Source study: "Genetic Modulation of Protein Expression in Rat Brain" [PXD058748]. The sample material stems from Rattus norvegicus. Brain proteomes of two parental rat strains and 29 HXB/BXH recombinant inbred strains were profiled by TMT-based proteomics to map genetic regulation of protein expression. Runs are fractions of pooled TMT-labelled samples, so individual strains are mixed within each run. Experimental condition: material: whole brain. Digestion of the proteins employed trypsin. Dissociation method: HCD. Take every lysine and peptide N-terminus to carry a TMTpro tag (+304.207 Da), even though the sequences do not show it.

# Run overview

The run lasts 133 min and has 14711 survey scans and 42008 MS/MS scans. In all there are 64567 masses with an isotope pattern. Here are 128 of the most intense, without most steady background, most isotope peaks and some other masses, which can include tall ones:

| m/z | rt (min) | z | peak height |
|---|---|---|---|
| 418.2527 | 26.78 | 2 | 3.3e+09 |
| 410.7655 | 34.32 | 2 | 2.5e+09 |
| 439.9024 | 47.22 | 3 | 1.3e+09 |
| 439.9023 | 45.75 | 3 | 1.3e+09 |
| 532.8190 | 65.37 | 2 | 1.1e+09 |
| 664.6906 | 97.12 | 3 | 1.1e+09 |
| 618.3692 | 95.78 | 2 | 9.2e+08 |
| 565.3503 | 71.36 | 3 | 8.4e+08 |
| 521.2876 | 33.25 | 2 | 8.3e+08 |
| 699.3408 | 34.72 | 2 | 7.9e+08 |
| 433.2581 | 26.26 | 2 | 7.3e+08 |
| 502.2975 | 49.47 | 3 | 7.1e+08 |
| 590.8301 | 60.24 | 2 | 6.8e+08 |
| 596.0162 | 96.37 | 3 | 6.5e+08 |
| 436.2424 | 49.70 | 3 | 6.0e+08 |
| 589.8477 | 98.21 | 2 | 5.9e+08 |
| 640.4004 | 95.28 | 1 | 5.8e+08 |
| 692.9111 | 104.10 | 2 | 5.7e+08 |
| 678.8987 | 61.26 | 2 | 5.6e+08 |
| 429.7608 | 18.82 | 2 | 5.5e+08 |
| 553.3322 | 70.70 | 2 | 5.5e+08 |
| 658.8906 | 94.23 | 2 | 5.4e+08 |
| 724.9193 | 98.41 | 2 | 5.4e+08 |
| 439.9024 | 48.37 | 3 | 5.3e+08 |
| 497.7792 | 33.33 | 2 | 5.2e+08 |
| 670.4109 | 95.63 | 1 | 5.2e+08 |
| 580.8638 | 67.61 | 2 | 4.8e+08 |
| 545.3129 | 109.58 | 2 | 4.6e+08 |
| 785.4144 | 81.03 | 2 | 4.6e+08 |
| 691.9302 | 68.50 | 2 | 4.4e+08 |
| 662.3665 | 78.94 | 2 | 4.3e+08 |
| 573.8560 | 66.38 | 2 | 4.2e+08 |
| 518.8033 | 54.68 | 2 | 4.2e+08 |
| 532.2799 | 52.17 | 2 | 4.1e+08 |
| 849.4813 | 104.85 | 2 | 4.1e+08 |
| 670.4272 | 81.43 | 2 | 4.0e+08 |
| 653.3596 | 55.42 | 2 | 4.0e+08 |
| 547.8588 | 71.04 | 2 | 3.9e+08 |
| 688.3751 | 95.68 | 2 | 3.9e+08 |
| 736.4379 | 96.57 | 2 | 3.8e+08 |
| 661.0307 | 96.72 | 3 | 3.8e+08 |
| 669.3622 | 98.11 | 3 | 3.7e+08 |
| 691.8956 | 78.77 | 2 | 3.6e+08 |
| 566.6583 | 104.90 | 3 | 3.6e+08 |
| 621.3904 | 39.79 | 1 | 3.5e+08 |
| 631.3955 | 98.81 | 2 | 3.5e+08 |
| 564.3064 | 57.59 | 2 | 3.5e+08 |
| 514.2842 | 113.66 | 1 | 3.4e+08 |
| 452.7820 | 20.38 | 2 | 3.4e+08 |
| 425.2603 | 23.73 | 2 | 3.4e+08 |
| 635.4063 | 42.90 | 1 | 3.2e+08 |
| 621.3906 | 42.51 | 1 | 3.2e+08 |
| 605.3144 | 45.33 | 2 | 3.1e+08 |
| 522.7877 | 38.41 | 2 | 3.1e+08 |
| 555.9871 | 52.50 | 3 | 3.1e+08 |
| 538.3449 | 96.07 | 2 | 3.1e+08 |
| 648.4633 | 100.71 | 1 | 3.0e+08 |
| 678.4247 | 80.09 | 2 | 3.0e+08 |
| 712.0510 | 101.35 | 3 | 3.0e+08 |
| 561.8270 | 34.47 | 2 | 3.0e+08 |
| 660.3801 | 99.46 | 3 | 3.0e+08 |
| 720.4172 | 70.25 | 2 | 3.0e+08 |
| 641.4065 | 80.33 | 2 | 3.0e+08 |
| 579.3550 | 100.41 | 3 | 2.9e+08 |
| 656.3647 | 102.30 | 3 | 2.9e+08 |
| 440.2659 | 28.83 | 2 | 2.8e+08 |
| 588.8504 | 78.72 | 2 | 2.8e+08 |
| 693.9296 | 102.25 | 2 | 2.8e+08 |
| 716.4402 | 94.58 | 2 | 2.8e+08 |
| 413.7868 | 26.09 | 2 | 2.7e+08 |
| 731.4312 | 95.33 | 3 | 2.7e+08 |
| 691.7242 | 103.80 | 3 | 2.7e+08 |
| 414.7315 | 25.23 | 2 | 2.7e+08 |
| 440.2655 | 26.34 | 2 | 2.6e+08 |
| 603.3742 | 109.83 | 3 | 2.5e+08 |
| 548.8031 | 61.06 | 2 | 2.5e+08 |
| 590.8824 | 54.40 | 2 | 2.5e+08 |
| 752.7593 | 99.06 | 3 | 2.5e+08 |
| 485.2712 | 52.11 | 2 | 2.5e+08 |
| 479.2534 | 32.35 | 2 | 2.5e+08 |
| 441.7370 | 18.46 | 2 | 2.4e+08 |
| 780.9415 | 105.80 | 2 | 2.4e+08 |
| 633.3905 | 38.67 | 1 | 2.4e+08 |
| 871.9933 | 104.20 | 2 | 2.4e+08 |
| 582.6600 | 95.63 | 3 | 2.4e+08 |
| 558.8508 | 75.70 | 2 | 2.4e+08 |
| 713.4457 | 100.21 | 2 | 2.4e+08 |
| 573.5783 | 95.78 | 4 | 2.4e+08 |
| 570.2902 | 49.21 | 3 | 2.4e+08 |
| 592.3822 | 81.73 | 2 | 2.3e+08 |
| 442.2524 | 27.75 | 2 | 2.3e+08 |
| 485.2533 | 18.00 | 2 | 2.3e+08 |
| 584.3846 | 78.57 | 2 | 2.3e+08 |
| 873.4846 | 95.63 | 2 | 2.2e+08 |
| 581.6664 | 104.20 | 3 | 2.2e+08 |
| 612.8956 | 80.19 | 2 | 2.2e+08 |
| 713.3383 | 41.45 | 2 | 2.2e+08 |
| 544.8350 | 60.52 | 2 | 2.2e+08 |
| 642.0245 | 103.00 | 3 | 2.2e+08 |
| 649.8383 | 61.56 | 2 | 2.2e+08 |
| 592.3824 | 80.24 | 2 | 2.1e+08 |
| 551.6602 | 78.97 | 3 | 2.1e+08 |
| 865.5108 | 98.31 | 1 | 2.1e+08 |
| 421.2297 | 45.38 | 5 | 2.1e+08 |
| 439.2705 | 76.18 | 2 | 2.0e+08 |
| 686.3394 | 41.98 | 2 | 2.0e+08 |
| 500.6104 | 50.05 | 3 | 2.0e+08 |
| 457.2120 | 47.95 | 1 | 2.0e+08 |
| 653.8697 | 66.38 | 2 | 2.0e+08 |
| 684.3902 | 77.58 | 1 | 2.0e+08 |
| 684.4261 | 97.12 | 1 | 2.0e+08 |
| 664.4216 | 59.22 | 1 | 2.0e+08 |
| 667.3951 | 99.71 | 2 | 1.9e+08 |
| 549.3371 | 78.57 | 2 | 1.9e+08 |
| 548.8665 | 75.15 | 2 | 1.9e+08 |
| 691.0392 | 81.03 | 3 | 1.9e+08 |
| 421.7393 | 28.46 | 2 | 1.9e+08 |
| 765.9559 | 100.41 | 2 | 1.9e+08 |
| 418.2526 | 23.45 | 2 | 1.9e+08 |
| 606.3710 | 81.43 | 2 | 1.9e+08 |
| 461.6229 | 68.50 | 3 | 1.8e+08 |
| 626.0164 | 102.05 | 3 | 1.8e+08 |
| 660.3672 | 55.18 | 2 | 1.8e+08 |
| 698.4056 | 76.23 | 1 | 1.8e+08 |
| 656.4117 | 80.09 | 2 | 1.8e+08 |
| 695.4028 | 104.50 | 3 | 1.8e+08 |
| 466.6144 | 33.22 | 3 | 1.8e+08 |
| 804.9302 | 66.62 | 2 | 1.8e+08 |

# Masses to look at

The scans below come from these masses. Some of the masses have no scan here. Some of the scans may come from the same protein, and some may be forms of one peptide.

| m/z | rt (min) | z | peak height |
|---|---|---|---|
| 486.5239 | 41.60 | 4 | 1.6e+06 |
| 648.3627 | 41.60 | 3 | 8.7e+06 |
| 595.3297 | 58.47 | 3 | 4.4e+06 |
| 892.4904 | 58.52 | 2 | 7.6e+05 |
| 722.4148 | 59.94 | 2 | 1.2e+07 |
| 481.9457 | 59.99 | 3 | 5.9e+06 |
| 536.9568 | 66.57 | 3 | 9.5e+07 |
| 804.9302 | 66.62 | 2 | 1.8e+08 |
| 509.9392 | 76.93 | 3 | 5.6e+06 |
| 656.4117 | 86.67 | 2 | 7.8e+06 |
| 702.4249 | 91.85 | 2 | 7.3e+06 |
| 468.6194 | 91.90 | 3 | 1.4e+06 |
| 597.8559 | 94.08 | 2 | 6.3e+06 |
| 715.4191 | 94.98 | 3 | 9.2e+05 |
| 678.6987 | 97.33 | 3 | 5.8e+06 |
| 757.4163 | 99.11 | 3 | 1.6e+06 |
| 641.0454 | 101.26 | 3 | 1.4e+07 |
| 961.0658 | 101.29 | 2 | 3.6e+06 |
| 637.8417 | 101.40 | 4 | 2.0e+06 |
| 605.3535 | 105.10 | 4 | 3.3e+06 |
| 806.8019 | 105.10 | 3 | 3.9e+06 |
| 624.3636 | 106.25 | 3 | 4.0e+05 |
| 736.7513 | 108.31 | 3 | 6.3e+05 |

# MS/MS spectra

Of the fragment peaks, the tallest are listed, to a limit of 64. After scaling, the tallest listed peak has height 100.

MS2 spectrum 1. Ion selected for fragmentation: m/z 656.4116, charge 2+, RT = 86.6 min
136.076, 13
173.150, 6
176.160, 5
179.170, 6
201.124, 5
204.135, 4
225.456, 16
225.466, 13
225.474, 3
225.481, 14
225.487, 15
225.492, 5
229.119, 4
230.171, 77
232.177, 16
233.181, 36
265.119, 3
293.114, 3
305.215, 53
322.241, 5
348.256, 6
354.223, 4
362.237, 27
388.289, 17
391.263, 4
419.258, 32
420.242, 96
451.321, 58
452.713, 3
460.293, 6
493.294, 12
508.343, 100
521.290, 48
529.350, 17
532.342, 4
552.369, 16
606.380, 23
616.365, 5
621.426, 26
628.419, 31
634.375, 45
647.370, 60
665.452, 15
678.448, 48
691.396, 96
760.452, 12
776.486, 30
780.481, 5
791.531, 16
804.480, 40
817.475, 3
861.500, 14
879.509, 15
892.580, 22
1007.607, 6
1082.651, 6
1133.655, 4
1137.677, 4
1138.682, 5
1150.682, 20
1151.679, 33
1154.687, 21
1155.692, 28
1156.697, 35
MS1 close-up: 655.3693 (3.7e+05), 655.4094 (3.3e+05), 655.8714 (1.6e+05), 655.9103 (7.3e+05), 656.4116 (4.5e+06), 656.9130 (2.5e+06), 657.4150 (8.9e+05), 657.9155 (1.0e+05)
Peak assignments:
m/z 451.321: y1
m/z 508.343: y2
m/z 621.426: y3
m/z 678.448: y4
m/z 791.531: y5
m/z 892.580: y6
m/z 420.242: b1
m/z 521.290: b2
m/z 634.375: b3
m/z 691.396: b4
m/z 804.480: b5
m/z 861.500: b6
m/z 616.365: b3-H2O
m/z 493.294: a2
m/z 606.380: a3
m/z 776.486: a5
m/z 305.215: cleaved tag
Assignment: DTLGLGK
Posterior probability: 50%
Lower-ranked matches: DTLGIGK (50%)
These differ only by I and L, which have the same mass.
Source protein: Cytoplasmic protein (Nck2, A6INR5)

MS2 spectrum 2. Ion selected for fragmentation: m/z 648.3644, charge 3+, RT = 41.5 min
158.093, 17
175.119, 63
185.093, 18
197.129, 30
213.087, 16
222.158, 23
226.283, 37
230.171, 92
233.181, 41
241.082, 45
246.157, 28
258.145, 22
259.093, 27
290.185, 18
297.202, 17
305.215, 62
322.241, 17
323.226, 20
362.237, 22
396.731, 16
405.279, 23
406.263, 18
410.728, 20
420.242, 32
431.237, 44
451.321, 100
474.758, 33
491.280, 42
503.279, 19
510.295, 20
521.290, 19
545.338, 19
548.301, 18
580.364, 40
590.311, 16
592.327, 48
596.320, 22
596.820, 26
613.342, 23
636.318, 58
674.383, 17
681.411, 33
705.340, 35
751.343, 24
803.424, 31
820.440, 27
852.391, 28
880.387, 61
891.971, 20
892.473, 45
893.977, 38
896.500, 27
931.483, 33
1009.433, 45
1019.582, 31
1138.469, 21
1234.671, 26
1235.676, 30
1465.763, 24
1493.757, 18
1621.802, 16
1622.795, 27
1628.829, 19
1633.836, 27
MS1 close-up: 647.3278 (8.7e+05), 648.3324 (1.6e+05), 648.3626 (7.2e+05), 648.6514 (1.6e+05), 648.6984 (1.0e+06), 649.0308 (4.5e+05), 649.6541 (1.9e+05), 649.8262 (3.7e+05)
Peak assignments:
m/z 451.321: y1
m/z 580.364: y2
m/z 681.411: y3
m/z 896.500: y6
m/z 406.263: b1
m/z 410.728: b4²⁺
m/z 474.758: b5²⁺
m/z 596.320: b8²⁺
m/z 1234.671: y9-H2O
m/z 545.338: b2-NH3
m/z 674.383: b3-NH3
m/z 803.424: b4-NH3
m/z 931.483: b5-NH3
m/z 305.215: cleaved tag
m/z 596.820: b8²⁺+i
m/z 1235.676: y9-H2O+i
Assignment: TREEQVSGATEK
Posterior probability: 99%
Lower-ranked matches: none
Source protein: Dystonin (Dst, A0A8I5ZQD4)

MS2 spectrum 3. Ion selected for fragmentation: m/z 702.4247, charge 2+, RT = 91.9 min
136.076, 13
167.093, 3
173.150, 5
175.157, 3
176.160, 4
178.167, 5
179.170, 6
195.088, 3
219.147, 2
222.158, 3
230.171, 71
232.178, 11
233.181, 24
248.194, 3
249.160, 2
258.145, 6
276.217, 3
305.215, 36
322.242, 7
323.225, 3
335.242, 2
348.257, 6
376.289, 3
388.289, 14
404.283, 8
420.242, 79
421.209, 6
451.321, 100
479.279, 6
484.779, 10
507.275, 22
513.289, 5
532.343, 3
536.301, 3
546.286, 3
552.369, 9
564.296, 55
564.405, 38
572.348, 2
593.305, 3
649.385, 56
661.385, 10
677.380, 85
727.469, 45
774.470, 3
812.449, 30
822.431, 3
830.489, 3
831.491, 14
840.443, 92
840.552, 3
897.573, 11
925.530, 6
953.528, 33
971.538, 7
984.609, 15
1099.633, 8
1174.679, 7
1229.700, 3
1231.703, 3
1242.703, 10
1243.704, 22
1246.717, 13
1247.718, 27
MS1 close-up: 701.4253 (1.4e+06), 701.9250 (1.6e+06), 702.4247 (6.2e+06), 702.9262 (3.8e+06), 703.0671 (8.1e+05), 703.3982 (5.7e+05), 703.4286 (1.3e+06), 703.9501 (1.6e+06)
Peak assignments:
m/z 451.321: y1
m/z 564.405: y2
m/z 727.469: y3
m/z 840.552: y4
m/z 897.573: y5
m/z 984.609: y6
m/z 420.242: b1
m/z 507.275: b2
m/z 564.296: b3
m/z 677.380: b4
m/z 840.443: b5
m/z 953.528: b6
m/z 546.286: b3-H2O
m/z 822.431: b5-H2O
m/z 479.279: a2
m/z 536.301: a3
m/z 649.385: a4
m/z 812.449: a5
m/z 925.530: a6
m/z 258.145: int(SGL)
m/z 421.209: int(SGLY)
m/z 136.076: imm(Y)
m/z 305.215: cleaved tag
Assignment: DSGLYLK
Posterior probability: 99%
Lower-ranked matches: none
Source protein: Protein VAC14 homolog (Vac14, Q80W92)

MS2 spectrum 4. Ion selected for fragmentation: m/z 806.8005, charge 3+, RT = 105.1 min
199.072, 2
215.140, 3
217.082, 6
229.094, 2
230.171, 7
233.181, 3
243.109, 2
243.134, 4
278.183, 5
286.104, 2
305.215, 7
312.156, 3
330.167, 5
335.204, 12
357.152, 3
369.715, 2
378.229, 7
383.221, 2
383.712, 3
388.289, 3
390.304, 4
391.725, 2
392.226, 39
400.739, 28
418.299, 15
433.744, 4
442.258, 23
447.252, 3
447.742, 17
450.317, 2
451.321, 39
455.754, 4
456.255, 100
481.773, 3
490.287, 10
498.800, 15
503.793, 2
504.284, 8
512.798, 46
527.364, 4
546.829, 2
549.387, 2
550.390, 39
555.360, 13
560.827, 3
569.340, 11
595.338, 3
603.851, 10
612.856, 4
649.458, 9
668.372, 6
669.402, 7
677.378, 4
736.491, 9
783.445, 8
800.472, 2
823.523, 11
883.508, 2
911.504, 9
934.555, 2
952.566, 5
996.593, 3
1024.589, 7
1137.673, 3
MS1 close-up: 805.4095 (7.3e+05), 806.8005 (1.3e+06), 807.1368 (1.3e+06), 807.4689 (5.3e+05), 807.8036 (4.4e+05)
Peak assignments:
m/z 451.321: y1
m/z 550.390: y2
m/z 649.458: y3
m/z 736.491: y4
m/z 823.523: y5
m/z 952.566: y6
m/z 418.299: b1
m/z 555.360: b2
m/z 278.183: b2²⁺
m/z 669.402: b3
m/z 335.204: b3²⁺
m/z 783.445: b4
m/z 392.226: b4²⁺
m/z 911.504: b5
m/z 456.255: b5²⁺
m/z 1024.589: b6
m/z 512.798: b6²⁺
m/z 1137.673: b7
m/z 569.340: b7²⁺
m/z 612.856: b8²⁺
m/z 677.378: b9²⁺
m/z 934.555: y6-H2O
m/z 383.221: b4-H2O²⁺
m/z 383.712: b4-NH3²⁺
m/z 447.252: b5-H2O²⁺
m/z 447.742: b5-NH3²⁺
m/z 503.793: b6-H2O²⁺
m/z 504.284: b6-NH3²⁺
m/z 560.827: b7-NH3²⁺
m/z 603.851: b8-H2O²⁺
m/z 668.372: b9-H2O²⁺
m/z 390.304: a1
m/z 527.364: a2
m/z 883.508: a5
m/z 996.593: a6
m/z 199.072: int(SE-H2O)
m/z 215.140: int(EL-CO)
m/z 217.082: int(SE)
m/z 229.094: int(NN)
m/z 243.109: int(NQ)
m/z 243.134: int(EL)
m/z 312.156: int(ISE-H2O)
m/z 330.167: int(ISE)
m/z 357.152: int(NNQ)
m/z 305.215: cleaved tag
Assignment: LHNNQLISELESSVVK
Posterior probability: 99%
Lower-ranked matches: none
Source protein: Sperm antigen with calponin homology and coiled-coil domains 1 (Specc1, A0A0G2K5D7)

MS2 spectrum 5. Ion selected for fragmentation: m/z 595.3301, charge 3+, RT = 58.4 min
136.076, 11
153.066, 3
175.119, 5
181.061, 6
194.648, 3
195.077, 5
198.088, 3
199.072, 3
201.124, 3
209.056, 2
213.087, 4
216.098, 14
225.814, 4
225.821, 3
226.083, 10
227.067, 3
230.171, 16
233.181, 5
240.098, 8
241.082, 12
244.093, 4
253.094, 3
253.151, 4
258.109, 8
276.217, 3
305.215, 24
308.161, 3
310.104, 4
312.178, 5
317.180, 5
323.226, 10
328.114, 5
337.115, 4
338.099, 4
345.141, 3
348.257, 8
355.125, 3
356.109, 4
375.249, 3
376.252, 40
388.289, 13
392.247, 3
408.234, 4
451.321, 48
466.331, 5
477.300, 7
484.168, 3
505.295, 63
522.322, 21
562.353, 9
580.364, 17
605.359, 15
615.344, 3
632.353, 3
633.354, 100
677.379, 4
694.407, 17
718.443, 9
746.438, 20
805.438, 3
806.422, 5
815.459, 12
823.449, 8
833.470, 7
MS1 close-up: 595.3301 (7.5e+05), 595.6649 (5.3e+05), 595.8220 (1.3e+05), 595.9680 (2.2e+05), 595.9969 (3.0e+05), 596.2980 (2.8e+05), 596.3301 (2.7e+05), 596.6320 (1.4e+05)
Peak assignments:
m/z 451.321: y1
m/z 580.364: y2
m/z 694.407: y3
m/z 823.449: y4
m/z 376.252: b1
m/z 505.295: b2
m/z 633.354: b3
m/z 746.438: b4
m/z 833.470: b5
m/z 562.353: y2-H2O
m/z 677.379: y3-NH3
m/z 805.438: y4-H2O
m/z 806.422: y4-NH3
m/z 615.344: b3-H2O
m/z 815.459: b5-H2O
m/z 348.257: a1
m/z 477.300: a2
m/z 605.359: a3
m/z 718.443: a4
m/z 198.088: int(SQ-H2O)
m/z 201.124: int(LS)
m/z 216.098: int(SQ)
m/z 226.083: int(EN-H2O)
m/z 240.098: int(EQ-H2O)
m/z 244.093: int(EN)
m/z 258.109: int(EQ)
m/z 345.141: int(SQE)
m/z 305.215: cleaved tag
Assignment: AEQLSQENEK
Posterior probability: 99%
Lower-ranked matches: none
Source protein: Sperm antigen with calponin homology and coiled-coil domains 1 (Specc1, A0A0G2K5D7)

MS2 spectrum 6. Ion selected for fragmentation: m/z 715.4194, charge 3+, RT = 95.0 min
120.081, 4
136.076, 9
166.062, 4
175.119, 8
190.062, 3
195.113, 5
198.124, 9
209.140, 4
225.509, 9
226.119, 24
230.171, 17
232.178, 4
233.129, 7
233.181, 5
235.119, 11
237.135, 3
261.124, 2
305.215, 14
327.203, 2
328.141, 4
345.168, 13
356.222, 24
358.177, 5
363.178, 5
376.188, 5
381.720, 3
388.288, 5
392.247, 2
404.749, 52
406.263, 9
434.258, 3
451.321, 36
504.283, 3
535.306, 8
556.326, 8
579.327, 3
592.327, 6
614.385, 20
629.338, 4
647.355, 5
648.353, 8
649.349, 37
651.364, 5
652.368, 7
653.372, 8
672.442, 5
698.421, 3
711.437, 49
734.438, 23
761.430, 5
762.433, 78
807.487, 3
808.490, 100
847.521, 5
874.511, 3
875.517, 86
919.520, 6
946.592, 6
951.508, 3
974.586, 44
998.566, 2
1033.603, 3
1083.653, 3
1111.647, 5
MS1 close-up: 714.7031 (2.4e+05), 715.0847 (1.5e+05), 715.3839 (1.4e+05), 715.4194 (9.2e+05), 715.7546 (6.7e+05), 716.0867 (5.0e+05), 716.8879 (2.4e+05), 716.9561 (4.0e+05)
Peak assignments:
m/z 451.321: y1
m/z 614.385: y2
m/z 711.437: y3
m/z 356.222: y3²⁺
m/z 808.490: y4
m/z 404.749: y4²⁺
m/z 1033.603: y6
m/z 406.263: b1
m/z 535.306: b2
m/z 592.327: b3
m/z 649.349: b4
m/z 762.433: b5
m/z 875.517: b6
m/z 974.586: b7
m/z 1111.647: b8
m/z 556.326: b8²⁺
m/z 919.520: y5-NH3
m/z 734.438: a5
m/z 847.521: a6
m/z 946.592: a7
m/z 1083.653: a8
m/z 195.113: int(PP)
m/z 198.124: int(PQ-CO)
m/z 209.140: int(VH-CO)
m/z 226.119: int(PQ)
m/z 233.129: int(PY-CO)
m/z 235.119: int(HP)
m/z 237.135: int(VH)
m/z 261.124: int(PY)
m/z 358.177: int(PPY)
m/z 363.178: int(HPQ)
m/z 136.076: imm(Y)
m/z 305.215: cleaved tag
Assignment: TEGGILVHPQPPYK
Posterior probability: 99%
Lower-ranked matches: none
Source protein: DDB1 and CUL4 associated factor 1 (Dcaf1, A0ABK0LL35)

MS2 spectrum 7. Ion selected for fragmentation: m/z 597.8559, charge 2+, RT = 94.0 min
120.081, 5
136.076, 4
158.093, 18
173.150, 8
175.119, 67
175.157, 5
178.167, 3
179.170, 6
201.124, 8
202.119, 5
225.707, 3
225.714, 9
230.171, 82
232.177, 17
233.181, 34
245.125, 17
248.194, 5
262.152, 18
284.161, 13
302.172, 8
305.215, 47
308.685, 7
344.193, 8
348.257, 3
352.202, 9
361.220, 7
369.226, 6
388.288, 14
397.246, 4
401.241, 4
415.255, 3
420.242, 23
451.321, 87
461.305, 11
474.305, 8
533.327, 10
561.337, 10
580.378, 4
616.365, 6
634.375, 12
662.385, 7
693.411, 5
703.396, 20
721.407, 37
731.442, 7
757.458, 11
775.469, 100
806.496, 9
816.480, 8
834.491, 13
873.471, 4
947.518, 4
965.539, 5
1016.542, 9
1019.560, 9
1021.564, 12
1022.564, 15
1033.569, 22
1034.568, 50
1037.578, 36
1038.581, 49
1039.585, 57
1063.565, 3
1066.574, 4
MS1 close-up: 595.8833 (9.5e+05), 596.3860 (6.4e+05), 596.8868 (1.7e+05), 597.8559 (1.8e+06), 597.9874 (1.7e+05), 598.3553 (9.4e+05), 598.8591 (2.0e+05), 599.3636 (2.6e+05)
Peak assignments:
m/z 175.119: y1
m/z 262.152: y2
m/z 361.220: y3
m/z 474.305: y4
m/z 561.337: y5
m/z 662.385: y6
m/z 775.469: y7
m/z 420.242: b1
m/z 533.327: b2
m/z 634.375: b3
m/z 721.407: b4
m/z 834.491: b5
m/z 158.093: y1-NH3
m/z 245.125: y2-NH3
m/z 344.193: y3-NH3
m/z 757.458: y7-H2O
m/z 616.365: b3-H2O
m/z 703.396: b4-H2O
m/z 816.480: b5-H2O
m/z 693.411: a4
m/z 806.496: a5
m/z 284.161: int(LTS-H2O)
m/z 302.172: int(LTS)
m/z 401.241: int(TSLV)
m/z 415.255: int(LTSL)
m/z 305.215: cleaved tag
Assignment: DLTSLVSR
Posterior probability: 99%
Lower-ranked matches: none
Source protein: non-specific serine/threonine protein kinase (Lmtk3, F1LSB5)

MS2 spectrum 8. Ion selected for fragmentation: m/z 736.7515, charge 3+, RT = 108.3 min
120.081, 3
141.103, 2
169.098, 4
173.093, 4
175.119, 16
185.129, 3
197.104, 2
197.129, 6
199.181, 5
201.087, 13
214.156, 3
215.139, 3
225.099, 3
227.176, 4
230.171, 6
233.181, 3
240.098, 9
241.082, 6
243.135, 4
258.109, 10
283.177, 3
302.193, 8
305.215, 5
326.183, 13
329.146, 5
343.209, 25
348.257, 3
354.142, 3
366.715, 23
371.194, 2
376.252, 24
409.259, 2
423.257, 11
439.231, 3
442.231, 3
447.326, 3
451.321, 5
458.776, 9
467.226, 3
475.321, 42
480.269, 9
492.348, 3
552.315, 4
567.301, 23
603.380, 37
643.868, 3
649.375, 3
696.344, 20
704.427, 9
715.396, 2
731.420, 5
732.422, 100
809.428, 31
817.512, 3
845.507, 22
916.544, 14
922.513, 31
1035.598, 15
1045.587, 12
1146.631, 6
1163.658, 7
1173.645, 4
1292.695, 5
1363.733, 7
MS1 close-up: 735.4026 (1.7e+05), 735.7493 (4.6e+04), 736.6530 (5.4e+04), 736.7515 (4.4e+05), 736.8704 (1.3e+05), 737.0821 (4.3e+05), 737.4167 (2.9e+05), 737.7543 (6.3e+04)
Peak assignments:
m/z 175.119: y1
m/z 343.209: y3
m/z 480.269: y4
m/z 567.301: y5
m/z 696.344: y6
m/z 809.428: y7
m/z 922.513: y8
m/z 1035.598: y9
m/z 1163.658: y10
m/z 1292.695: y11
m/z 1363.733: y12
m/z 376.252: b1
m/z 475.321: b2
m/z 603.380: b3
m/z 732.422: b4
m/z 845.507: b5
m/z 916.544: b6
m/z 1045.587: b7
m/z 1173.645: b8
m/z 326.183: y3-NH3
m/z 1146.631: y10-NH3
m/z 715.396: b4-NH3
m/z 348.257: a1
m/z 447.326: a2
m/z 704.427: a4
m/z 817.512: a5
m/z 141.103: int(PA-CO)
m/z 169.098: int(PA)
m/z 173.093: int(AE-CO)
m/z 185.129: int(IA)
m/z 197.104: int(SH-CO)
m/z 199.181: int(LL-CO)
m/z 201.087: int(AE)
m/z 215.139: int(EI-CO)
m/z 225.099: int(SH)
m/z 227.176: int(LL)
m/z 240.098: int(QE-H2O)
m/z 243.135: int(EI)
m/z 258.109: int(QE)
m/z 329.146: int(AEQ)
m/z 354.142: int(ESH)
m/z 371.194: int(QEI)
m/z 442.231: int(QEIA)
m/z 467.226: int(LESH)
m/z 305.215: cleaved tag
Assignment: AVQEIAEQLLLESHPAR
Posterior probability: 99%
Lower-ranked matches: none
Source protein: Dystonin (Dst, A0A8I5ZQD4)

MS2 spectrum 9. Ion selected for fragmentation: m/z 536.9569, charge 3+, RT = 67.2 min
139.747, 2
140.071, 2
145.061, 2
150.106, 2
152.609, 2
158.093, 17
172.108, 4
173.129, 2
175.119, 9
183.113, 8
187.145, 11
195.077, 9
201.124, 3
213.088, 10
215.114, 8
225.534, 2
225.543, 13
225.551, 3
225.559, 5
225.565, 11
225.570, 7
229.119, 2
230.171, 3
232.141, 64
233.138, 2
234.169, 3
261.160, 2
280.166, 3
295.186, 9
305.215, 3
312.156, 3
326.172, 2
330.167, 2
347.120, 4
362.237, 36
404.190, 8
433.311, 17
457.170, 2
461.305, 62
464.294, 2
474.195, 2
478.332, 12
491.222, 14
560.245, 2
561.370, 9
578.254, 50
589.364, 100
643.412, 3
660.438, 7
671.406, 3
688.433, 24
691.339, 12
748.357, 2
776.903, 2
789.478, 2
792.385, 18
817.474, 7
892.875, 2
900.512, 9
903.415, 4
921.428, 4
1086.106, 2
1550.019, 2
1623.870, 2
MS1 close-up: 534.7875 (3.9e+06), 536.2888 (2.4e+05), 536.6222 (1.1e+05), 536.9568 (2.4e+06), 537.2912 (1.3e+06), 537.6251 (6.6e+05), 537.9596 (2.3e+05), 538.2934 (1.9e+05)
Peak assignments:
m/z 175.119: y1
m/z 232.141: y2
m/z 404.190: y4
m/z 491.222: y5
m/z 578.254: y6
m/z 691.339: y7
m/z 792.385: y8
m/z 921.428: y9
m/z 362.237: b1
m/z 461.305: b2
m/z 589.364: b3
m/z 688.433: b4
m/z 817.474: b5
m/z 158.093: y1-NH3
m/z 215.114: y2-NH3
m/z 474.195: y5-NH3
m/z 560.245: y6-H2O
m/z 903.415: y9-H2O
m/z 671.406: b4-NH3
m/z 900.512: b6-H2O
m/z 433.311: a2
m/z 561.370: a3
m/z 660.438: a4
m/z 789.478: a5
m/z 145.061: int(SG)
m/z 173.129: int(IS-CO)
m/z 183.113: int(IS-H2O)
m/z 201.124: int(IS)
m/z 229.119: int(VE)
m/z 312.156: int(VET-H2O)
m/z 330.167: int(VET)
m/z 347.120: int(SSGD)
m/z 305.215: cleaved tag
Assignment: GVQVETISSGDGR
Posterior probability: 99%
Lower-ranked matches: none
Source protein: Peptidyl-prolyl cis-trans isomerase FKBP1A (Fkbp1a, Q62658)

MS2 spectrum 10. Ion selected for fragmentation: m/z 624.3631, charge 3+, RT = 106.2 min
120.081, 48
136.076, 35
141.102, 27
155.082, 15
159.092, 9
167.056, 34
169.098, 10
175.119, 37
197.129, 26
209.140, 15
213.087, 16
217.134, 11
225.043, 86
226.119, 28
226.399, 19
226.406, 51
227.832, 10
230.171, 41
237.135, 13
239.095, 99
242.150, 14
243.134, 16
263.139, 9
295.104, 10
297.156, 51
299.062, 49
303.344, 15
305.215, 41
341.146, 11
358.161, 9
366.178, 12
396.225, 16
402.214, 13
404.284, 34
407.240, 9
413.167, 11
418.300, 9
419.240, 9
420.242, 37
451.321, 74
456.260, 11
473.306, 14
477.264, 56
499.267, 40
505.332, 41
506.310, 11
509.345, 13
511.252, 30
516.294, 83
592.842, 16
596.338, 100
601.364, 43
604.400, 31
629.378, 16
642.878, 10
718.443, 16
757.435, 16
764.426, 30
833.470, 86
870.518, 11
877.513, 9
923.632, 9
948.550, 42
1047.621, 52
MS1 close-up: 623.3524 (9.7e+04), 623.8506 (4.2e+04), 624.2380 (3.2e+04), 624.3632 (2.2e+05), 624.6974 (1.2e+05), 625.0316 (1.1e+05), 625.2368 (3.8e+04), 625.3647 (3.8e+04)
Peak assignments:
m/z 175.119: y1
m/z 419.240: y3
m/z 516.294: y4
m/z 629.378: y5
m/z 757.435: y6
m/z 870.518: y7
m/z 404.284: b1
m/z 505.332: b2
m/z 604.400: b3
m/z 718.443: b4
m/z 833.470: b5
m/z 402.214: y3-NH3
m/z 499.267: y4-NH3
m/z 120.081: imm(F)
m/z 305.215: cleaved tag
Assignment: VTVNDPALQIPPFR
Posterior probability: 99%
Lower-ranked matches: none
Source protein: RNA helicase aquarius (Aqr, A6HP79)

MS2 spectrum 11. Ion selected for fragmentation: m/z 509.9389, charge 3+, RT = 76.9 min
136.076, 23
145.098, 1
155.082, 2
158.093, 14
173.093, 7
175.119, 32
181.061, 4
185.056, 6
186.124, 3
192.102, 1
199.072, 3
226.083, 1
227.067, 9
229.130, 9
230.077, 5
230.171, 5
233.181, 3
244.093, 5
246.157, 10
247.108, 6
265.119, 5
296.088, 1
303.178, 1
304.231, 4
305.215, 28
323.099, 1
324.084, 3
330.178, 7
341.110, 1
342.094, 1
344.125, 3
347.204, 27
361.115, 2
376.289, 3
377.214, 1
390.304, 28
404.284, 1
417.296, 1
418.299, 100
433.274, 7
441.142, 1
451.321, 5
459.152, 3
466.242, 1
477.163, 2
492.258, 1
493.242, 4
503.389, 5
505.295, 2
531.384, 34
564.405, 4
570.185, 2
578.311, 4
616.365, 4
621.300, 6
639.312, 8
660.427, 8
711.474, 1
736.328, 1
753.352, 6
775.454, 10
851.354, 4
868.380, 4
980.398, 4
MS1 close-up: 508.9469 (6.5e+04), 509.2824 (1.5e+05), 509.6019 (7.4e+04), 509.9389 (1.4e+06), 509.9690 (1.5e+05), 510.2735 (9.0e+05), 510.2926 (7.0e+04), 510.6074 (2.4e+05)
Peak assignments:
m/z 175.119: y1
m/z 246.157: y2
m/z 347.204: y3
m/z 639.312: y5
m/z 753.352: y6
m/z 868.380: y7
m/z 418.299: b1
m/z 531.384: b2
m/z 660.427: b3
m/z 775.454: b4
m/z 158.093: y1-NH3
m/z 229.130: y2-NH3
m/z 330.178: y3-NH3
m/z 492.258: y4-H2O
m/z 493.242: y4-NH3
m/z 621.300: y5-H2O
m/z 736.328: y6-NH3
m/z 851.354: y7-NH3
m/z 980.398: y8-NH3
m/z 390.304: a1
m/z 503.389: a2
m/z 145.098: int(TA-CO)
m/z 155.082: int(TA-H2O)
m/z 173.093: int(TA)
m/z 226.083: int(NE-H2O)
m/z 230.077: int(DN)
m/z 244.093: int(NE)
m/z 247.108: int(YT-H2O)
m/z 265.119: int(YT)
m/z 136.076: imm(Y)
m/z 305.215: cleaved tag
Assignment: IIEDNEYTAR
Posterior probability: 50%
Lower-ranked matches: LIEDNEYTAR (50%)
These differ only by I and L, which have the same mass.
Source protein: Tyrosine-protein kinase HCK (Hck, P50545) (or a close relative)

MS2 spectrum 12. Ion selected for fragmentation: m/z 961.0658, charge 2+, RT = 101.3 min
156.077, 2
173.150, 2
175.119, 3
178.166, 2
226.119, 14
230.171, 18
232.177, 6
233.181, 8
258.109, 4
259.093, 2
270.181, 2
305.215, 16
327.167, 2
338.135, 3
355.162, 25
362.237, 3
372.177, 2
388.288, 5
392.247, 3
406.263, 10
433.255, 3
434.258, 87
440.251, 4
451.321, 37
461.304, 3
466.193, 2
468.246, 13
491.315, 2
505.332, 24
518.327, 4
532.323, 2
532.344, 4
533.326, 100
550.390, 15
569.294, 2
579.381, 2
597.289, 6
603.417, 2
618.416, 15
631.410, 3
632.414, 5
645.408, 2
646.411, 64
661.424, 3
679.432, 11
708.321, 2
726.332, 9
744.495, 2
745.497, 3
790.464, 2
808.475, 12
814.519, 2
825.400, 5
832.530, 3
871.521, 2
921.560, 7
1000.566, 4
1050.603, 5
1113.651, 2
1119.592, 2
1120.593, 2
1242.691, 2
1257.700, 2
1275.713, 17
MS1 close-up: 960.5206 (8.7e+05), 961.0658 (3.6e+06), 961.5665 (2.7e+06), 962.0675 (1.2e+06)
Peak assignments:
m/z 451.321: y1
m/z 550.390: y2
m/z 679.432: y3
m/z 808.475: y4
m/z 921.560: y5
m/z 1050.603: y6
m/z 1275.713: y8
m/z 434.258: b1
m/z 533.326: b2
m/z 646.411: b3
m/z 871.521: b5
m/z 1000.566: b6
m/z 1113.651: b7
m/z 1242.691: b8
m/z 661.424: y3-H2O
m/z 790.464: y4-H2O
m/z 1257.700: y8-H2O
m/z 406.263: a1
m/z 505.332: a2
m/z 618.416: a3
m/z 226.119: int(PQ)
m/z 258.109: int(QE)
m/z 259.093: int(EE)
m/z 355.162: int(PQE)
m/z 372.177: int(EIE)
m/z 468.246: int(IPQE)
m/z 597.289: int(PQEIE)
m/z 726.332: int(PQEIEE)
m/z 305.215: cleaved tag
Assignment: EVIPQEIEEVK
Posterior probability: 99%
Lower-ranked matches: none
Source protein: Dystonin (Dst, A0A8I5ZQD4)

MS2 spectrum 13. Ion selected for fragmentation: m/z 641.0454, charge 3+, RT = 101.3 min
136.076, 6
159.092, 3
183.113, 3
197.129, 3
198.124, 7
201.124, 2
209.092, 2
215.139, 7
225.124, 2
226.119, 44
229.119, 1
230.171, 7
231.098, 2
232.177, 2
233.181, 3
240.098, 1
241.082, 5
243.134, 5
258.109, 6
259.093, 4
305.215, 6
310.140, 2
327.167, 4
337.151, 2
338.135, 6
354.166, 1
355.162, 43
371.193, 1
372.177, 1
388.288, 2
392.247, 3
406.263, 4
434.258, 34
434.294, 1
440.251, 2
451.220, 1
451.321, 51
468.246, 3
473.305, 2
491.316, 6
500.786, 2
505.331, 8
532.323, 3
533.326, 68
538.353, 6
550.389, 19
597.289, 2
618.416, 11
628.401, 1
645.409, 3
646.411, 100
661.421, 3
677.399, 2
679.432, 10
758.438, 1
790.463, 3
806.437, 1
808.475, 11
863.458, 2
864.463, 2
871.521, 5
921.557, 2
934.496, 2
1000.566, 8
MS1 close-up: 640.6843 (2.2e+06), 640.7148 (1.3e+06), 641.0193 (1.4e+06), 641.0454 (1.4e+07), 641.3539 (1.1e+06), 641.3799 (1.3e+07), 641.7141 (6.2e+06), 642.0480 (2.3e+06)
Same neutral mass as scan 12, at another charge and at about the same time. Recurring here: that scan's b3, b5, b6, y1, y2, y3, y4 and y5.
Peak assignments:
m/z 451.321: y1
m/z 550.389: y2
m/z 679.432: y3
m/z 808.475: y4
m/z 921.557: y5
m/z 434.258: b1
m/z 533.326: b2
m/z 646.411: b3
m/z 871.521: b5
m/z 1000.566: b6
m/z 434.294: y1-NH3
m/z 661.421: y3-H2O
m/z 790.463: y4-H2O
m/z 628.401: b3-H2O
m/z 406.263: a1
m/z 505.331: a2
m/z 618.416: a3
m/z 198.124: int(PQ-CO)
m/z 201.124: int(EV-CO)
m/z 215.139: int(EI-CO)
m/z 225.124: int(EI-H2O)
m/z 226.119: int(PQ)
m/z 229.119: int(EV)
m/z 231.098: int(EE-CO)
m/z 240.098: int(QE-H2O)
m/z 241.082: int(EE-H2O)
m/z 243.134: int(EI)
m/z 258.109: int(QE)
m/z 259.093: int(EE)
m/z 337.151: int(PQE-H2O)
m/z 354.166: int(EIE-H2O)
m/z 355.162: int(PQE)
m/z 371.193: int(QEI)
m/z 372.177: int(EIE)
m/z 468.246: int(IPQE)
m/z 597.289: int(PQEIE)
m/z 305.215: cleaved tag
Assignment: EVIPQEIEEVK
Posterior probability: 99%
Lower-ranked matches: none
Source protein: Dystonin (Dst, A0A8I5ZQD4)

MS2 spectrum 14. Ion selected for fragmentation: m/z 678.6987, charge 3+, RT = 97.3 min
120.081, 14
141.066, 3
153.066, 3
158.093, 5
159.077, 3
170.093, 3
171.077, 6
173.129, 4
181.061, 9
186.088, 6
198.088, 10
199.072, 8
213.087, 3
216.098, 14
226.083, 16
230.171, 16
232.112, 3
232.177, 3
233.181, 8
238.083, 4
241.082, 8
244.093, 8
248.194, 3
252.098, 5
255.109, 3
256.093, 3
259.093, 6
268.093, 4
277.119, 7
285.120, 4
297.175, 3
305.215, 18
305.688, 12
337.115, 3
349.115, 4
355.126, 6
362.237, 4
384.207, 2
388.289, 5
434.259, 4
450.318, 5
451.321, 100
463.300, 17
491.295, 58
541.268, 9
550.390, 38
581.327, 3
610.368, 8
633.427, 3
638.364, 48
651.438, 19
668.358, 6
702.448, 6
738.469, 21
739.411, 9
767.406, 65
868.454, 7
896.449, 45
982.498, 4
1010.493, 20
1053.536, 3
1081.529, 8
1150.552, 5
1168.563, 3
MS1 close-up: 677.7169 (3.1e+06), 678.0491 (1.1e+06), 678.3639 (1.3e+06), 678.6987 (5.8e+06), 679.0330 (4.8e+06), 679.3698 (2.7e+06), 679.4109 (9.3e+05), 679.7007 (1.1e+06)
Peak assignments:
m/z 451.321: y1
m/z 550.390: y2
m/z 651.438: y3
m/z 738.469: y4
m/z 491.295: b1
m/z 638.364: b2
m/z 767.406: b3
m/z 896.449: b4
m/z 1010.493: b5
m/z 1081.529: b6
m/z 1168.563: b7
m/z 633.427: y3-H2O
m/z 1150.552: b7-H2O
m/z 463.300: a1
m/z 610.368: a2
m/z 739.411: a3
m/z 868.454: a4
m/z 982.498: a5
m/z 1053.536: a6
m/z 141.066: int(AS-H2O)
m/z 158.093: int(NA-CO)
m/z 159.077: int(AS)
m/z 186.088: int(NA)
m/z 198.088: int(SQ-H2O)
m/z 216.098: int(SQ)
m/z 226.083: int(EN-H2O)
m/z 241.082: int(EE-H2O)
m/z 244.093: int(EN)
m/z 259.093: int(EE)
m/z 277.119: int(FE)
m/z 120.081: imm(F)
m/z 305.215: cleaved tag
Assignment: WFEENASQSTVK
Posterior probability: 99%
Lower-ranked matches: none
Source protein: Interleukin enhancer-binding factor 2 (Ilf2, Q7TP98)

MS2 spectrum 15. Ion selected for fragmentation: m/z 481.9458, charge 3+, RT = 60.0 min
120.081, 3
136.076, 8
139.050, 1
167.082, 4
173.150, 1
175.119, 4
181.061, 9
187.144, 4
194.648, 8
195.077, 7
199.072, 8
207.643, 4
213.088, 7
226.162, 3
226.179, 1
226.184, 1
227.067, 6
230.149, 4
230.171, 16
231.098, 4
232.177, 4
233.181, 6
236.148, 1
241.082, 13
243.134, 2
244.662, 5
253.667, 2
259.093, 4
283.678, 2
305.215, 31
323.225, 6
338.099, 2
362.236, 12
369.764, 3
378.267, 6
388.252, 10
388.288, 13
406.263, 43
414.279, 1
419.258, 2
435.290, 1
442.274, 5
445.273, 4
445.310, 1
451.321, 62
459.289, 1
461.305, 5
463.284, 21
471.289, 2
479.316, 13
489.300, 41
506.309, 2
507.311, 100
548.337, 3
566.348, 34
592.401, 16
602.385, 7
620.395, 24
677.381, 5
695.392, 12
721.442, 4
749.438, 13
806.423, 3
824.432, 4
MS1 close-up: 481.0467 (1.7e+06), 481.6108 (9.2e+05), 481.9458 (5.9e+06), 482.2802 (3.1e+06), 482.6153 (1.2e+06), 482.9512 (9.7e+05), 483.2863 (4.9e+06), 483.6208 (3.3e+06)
Peak assignments:
m/z 451.321: y1
m/z 226.162: y1²⁺
m/z 566.348: y2
m/z 283.678: y2²⁺
m/z 695.392: y3
m/z 824.432: y4
m/z 406.263: b1
m/z 507.311: b2
m/z 620.395: b3
m/z 749.438: b4
m/z 548.337: y2-H2O
m/z 677.381: y3-H2O
m/z 806.423: y4-H2O
m/z 489.300: b2-H2O
m/z 602.385: b3-H2O
m/z 378.267: a1
m/z 479.316: a2
m/z 592.401: a3
m/z 721.442: a4
m/z 231.098: int(EE-CO)
m/z 241.082: int(EE-H2O)
m/z 243.134: int(IE)
m/z 259.093: int(EE)
m/z 305.215: cleaved tag
Assignment: TTIEEDK
Posterior probability: 98%
Lower-ranked matches: none
Source protein: Actin-histidine N-methyltransferase (Setd3, G3V6U9)

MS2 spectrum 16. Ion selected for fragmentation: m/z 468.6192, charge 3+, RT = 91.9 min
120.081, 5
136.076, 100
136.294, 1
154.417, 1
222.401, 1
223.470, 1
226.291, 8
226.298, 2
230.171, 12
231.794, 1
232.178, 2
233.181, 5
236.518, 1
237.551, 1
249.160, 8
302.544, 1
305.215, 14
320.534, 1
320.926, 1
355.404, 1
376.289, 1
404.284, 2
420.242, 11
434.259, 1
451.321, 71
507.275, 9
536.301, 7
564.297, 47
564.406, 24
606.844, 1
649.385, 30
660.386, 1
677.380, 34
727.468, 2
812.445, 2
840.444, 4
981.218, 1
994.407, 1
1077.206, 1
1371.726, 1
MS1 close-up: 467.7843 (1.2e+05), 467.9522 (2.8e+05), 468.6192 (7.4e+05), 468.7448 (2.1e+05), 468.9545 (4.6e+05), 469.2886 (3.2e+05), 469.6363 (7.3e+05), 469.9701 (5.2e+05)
Same neutral mass as scan 3, at another charge and at about the same time. Recurring here: that scan's b1, b2, b3, b4, b5, y1, y2 and y3.
Peak assignments:
m/z 451.321: y1
m/z 564.406: y2
m/z 727.468: y3
m/z 420.242: b1
m/z 507.275: b2
m/z 564.297: b3
m/z 677.380: b4
m/z 840.444: b5
m/z 536.301: a3
m/z 649.385: a4
m/z 812.445: a5
m/z 136.076: imm(Y)
m/z 305.215: cleaved tag
Assignment: DSGLYLK
Posterior probability: 98%
Lower-ranked matches: none
Source protein: Protein VAC14 homolog (Vac14, Q80W92)

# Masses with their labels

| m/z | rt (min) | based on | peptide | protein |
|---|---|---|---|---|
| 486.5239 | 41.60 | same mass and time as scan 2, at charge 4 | TREEQVSGATEK | Dst |
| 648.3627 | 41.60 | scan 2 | TREEQVSGATEK | Dst |
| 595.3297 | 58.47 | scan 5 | AEQLSQENEK | Specc1 |
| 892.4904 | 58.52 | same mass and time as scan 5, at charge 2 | AEQLSQENEK | Specc1 |
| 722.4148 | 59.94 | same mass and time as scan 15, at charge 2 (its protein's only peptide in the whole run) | TTIEEDK | Setd3 (rests on one peptide) |
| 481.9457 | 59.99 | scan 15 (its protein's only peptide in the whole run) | TTIEEDK | Setd3 (rests on one peptide) |
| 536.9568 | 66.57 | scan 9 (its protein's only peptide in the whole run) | GVQVETISSGDGR | Fkbp1a (rests on one peptide) |
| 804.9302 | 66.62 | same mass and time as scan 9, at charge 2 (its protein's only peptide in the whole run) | GVQVETISSGDGR | Fkbp1a (rests on one peptide) |
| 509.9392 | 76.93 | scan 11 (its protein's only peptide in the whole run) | IIEDNEYTAR (I or L uncertain) | Hck (or a close relative) (rests on one peptide) |
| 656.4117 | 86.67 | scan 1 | DTLGLGK (I or L uncertain) | Nck2 |
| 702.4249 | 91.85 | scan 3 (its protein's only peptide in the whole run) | DSGLYLK | Vac14 (rests on one peptide) |
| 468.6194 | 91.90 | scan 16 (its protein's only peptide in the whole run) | DSGLYLK | Vac14 (rests on one peptide) |
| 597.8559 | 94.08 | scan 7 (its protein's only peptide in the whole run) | DLTSLVSR | Lmtk3 (rests on one peptide) |
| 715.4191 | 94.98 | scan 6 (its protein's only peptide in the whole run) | TEGGILVHPQPPYK | Dcaf1 (rests on one peptide) |
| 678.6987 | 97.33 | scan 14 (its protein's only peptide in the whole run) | WFEENASQSTVK | Ilf2 (rests on one peptide) |
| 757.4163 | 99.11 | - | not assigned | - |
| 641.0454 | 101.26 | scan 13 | EVIPQEIEEVK | Dst |
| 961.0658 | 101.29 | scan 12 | EVIPQEIEEVK | Dst |
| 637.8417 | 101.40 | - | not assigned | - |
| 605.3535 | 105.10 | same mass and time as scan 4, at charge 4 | LHNNQLISELESSVVK | Specc1 |
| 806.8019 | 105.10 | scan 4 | LHNNQLISELESSVVK | Specc1 |
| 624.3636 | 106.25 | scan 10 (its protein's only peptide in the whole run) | VTVNDPALQIPPFR | Aqr (rests on one peptide) |
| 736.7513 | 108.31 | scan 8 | AVQEIAEQLLLESHPAR | Dst |

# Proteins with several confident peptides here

- Scans 2, 8, 12 and 13: 3 peptides of Dystonin (Dst, A0A8I5ZQD4). These scans cover residues 935-951, 5364-5375 and 7153-7163 of its 7701 residues.
- Scans 4 and 5: 2 peptides of Sperm antigen with calponin homology and coiled-coil domains 1 (Specc1, A0A0G2K5D7). These scans cover residues 432-441 and 680-695 of its 1058 residues.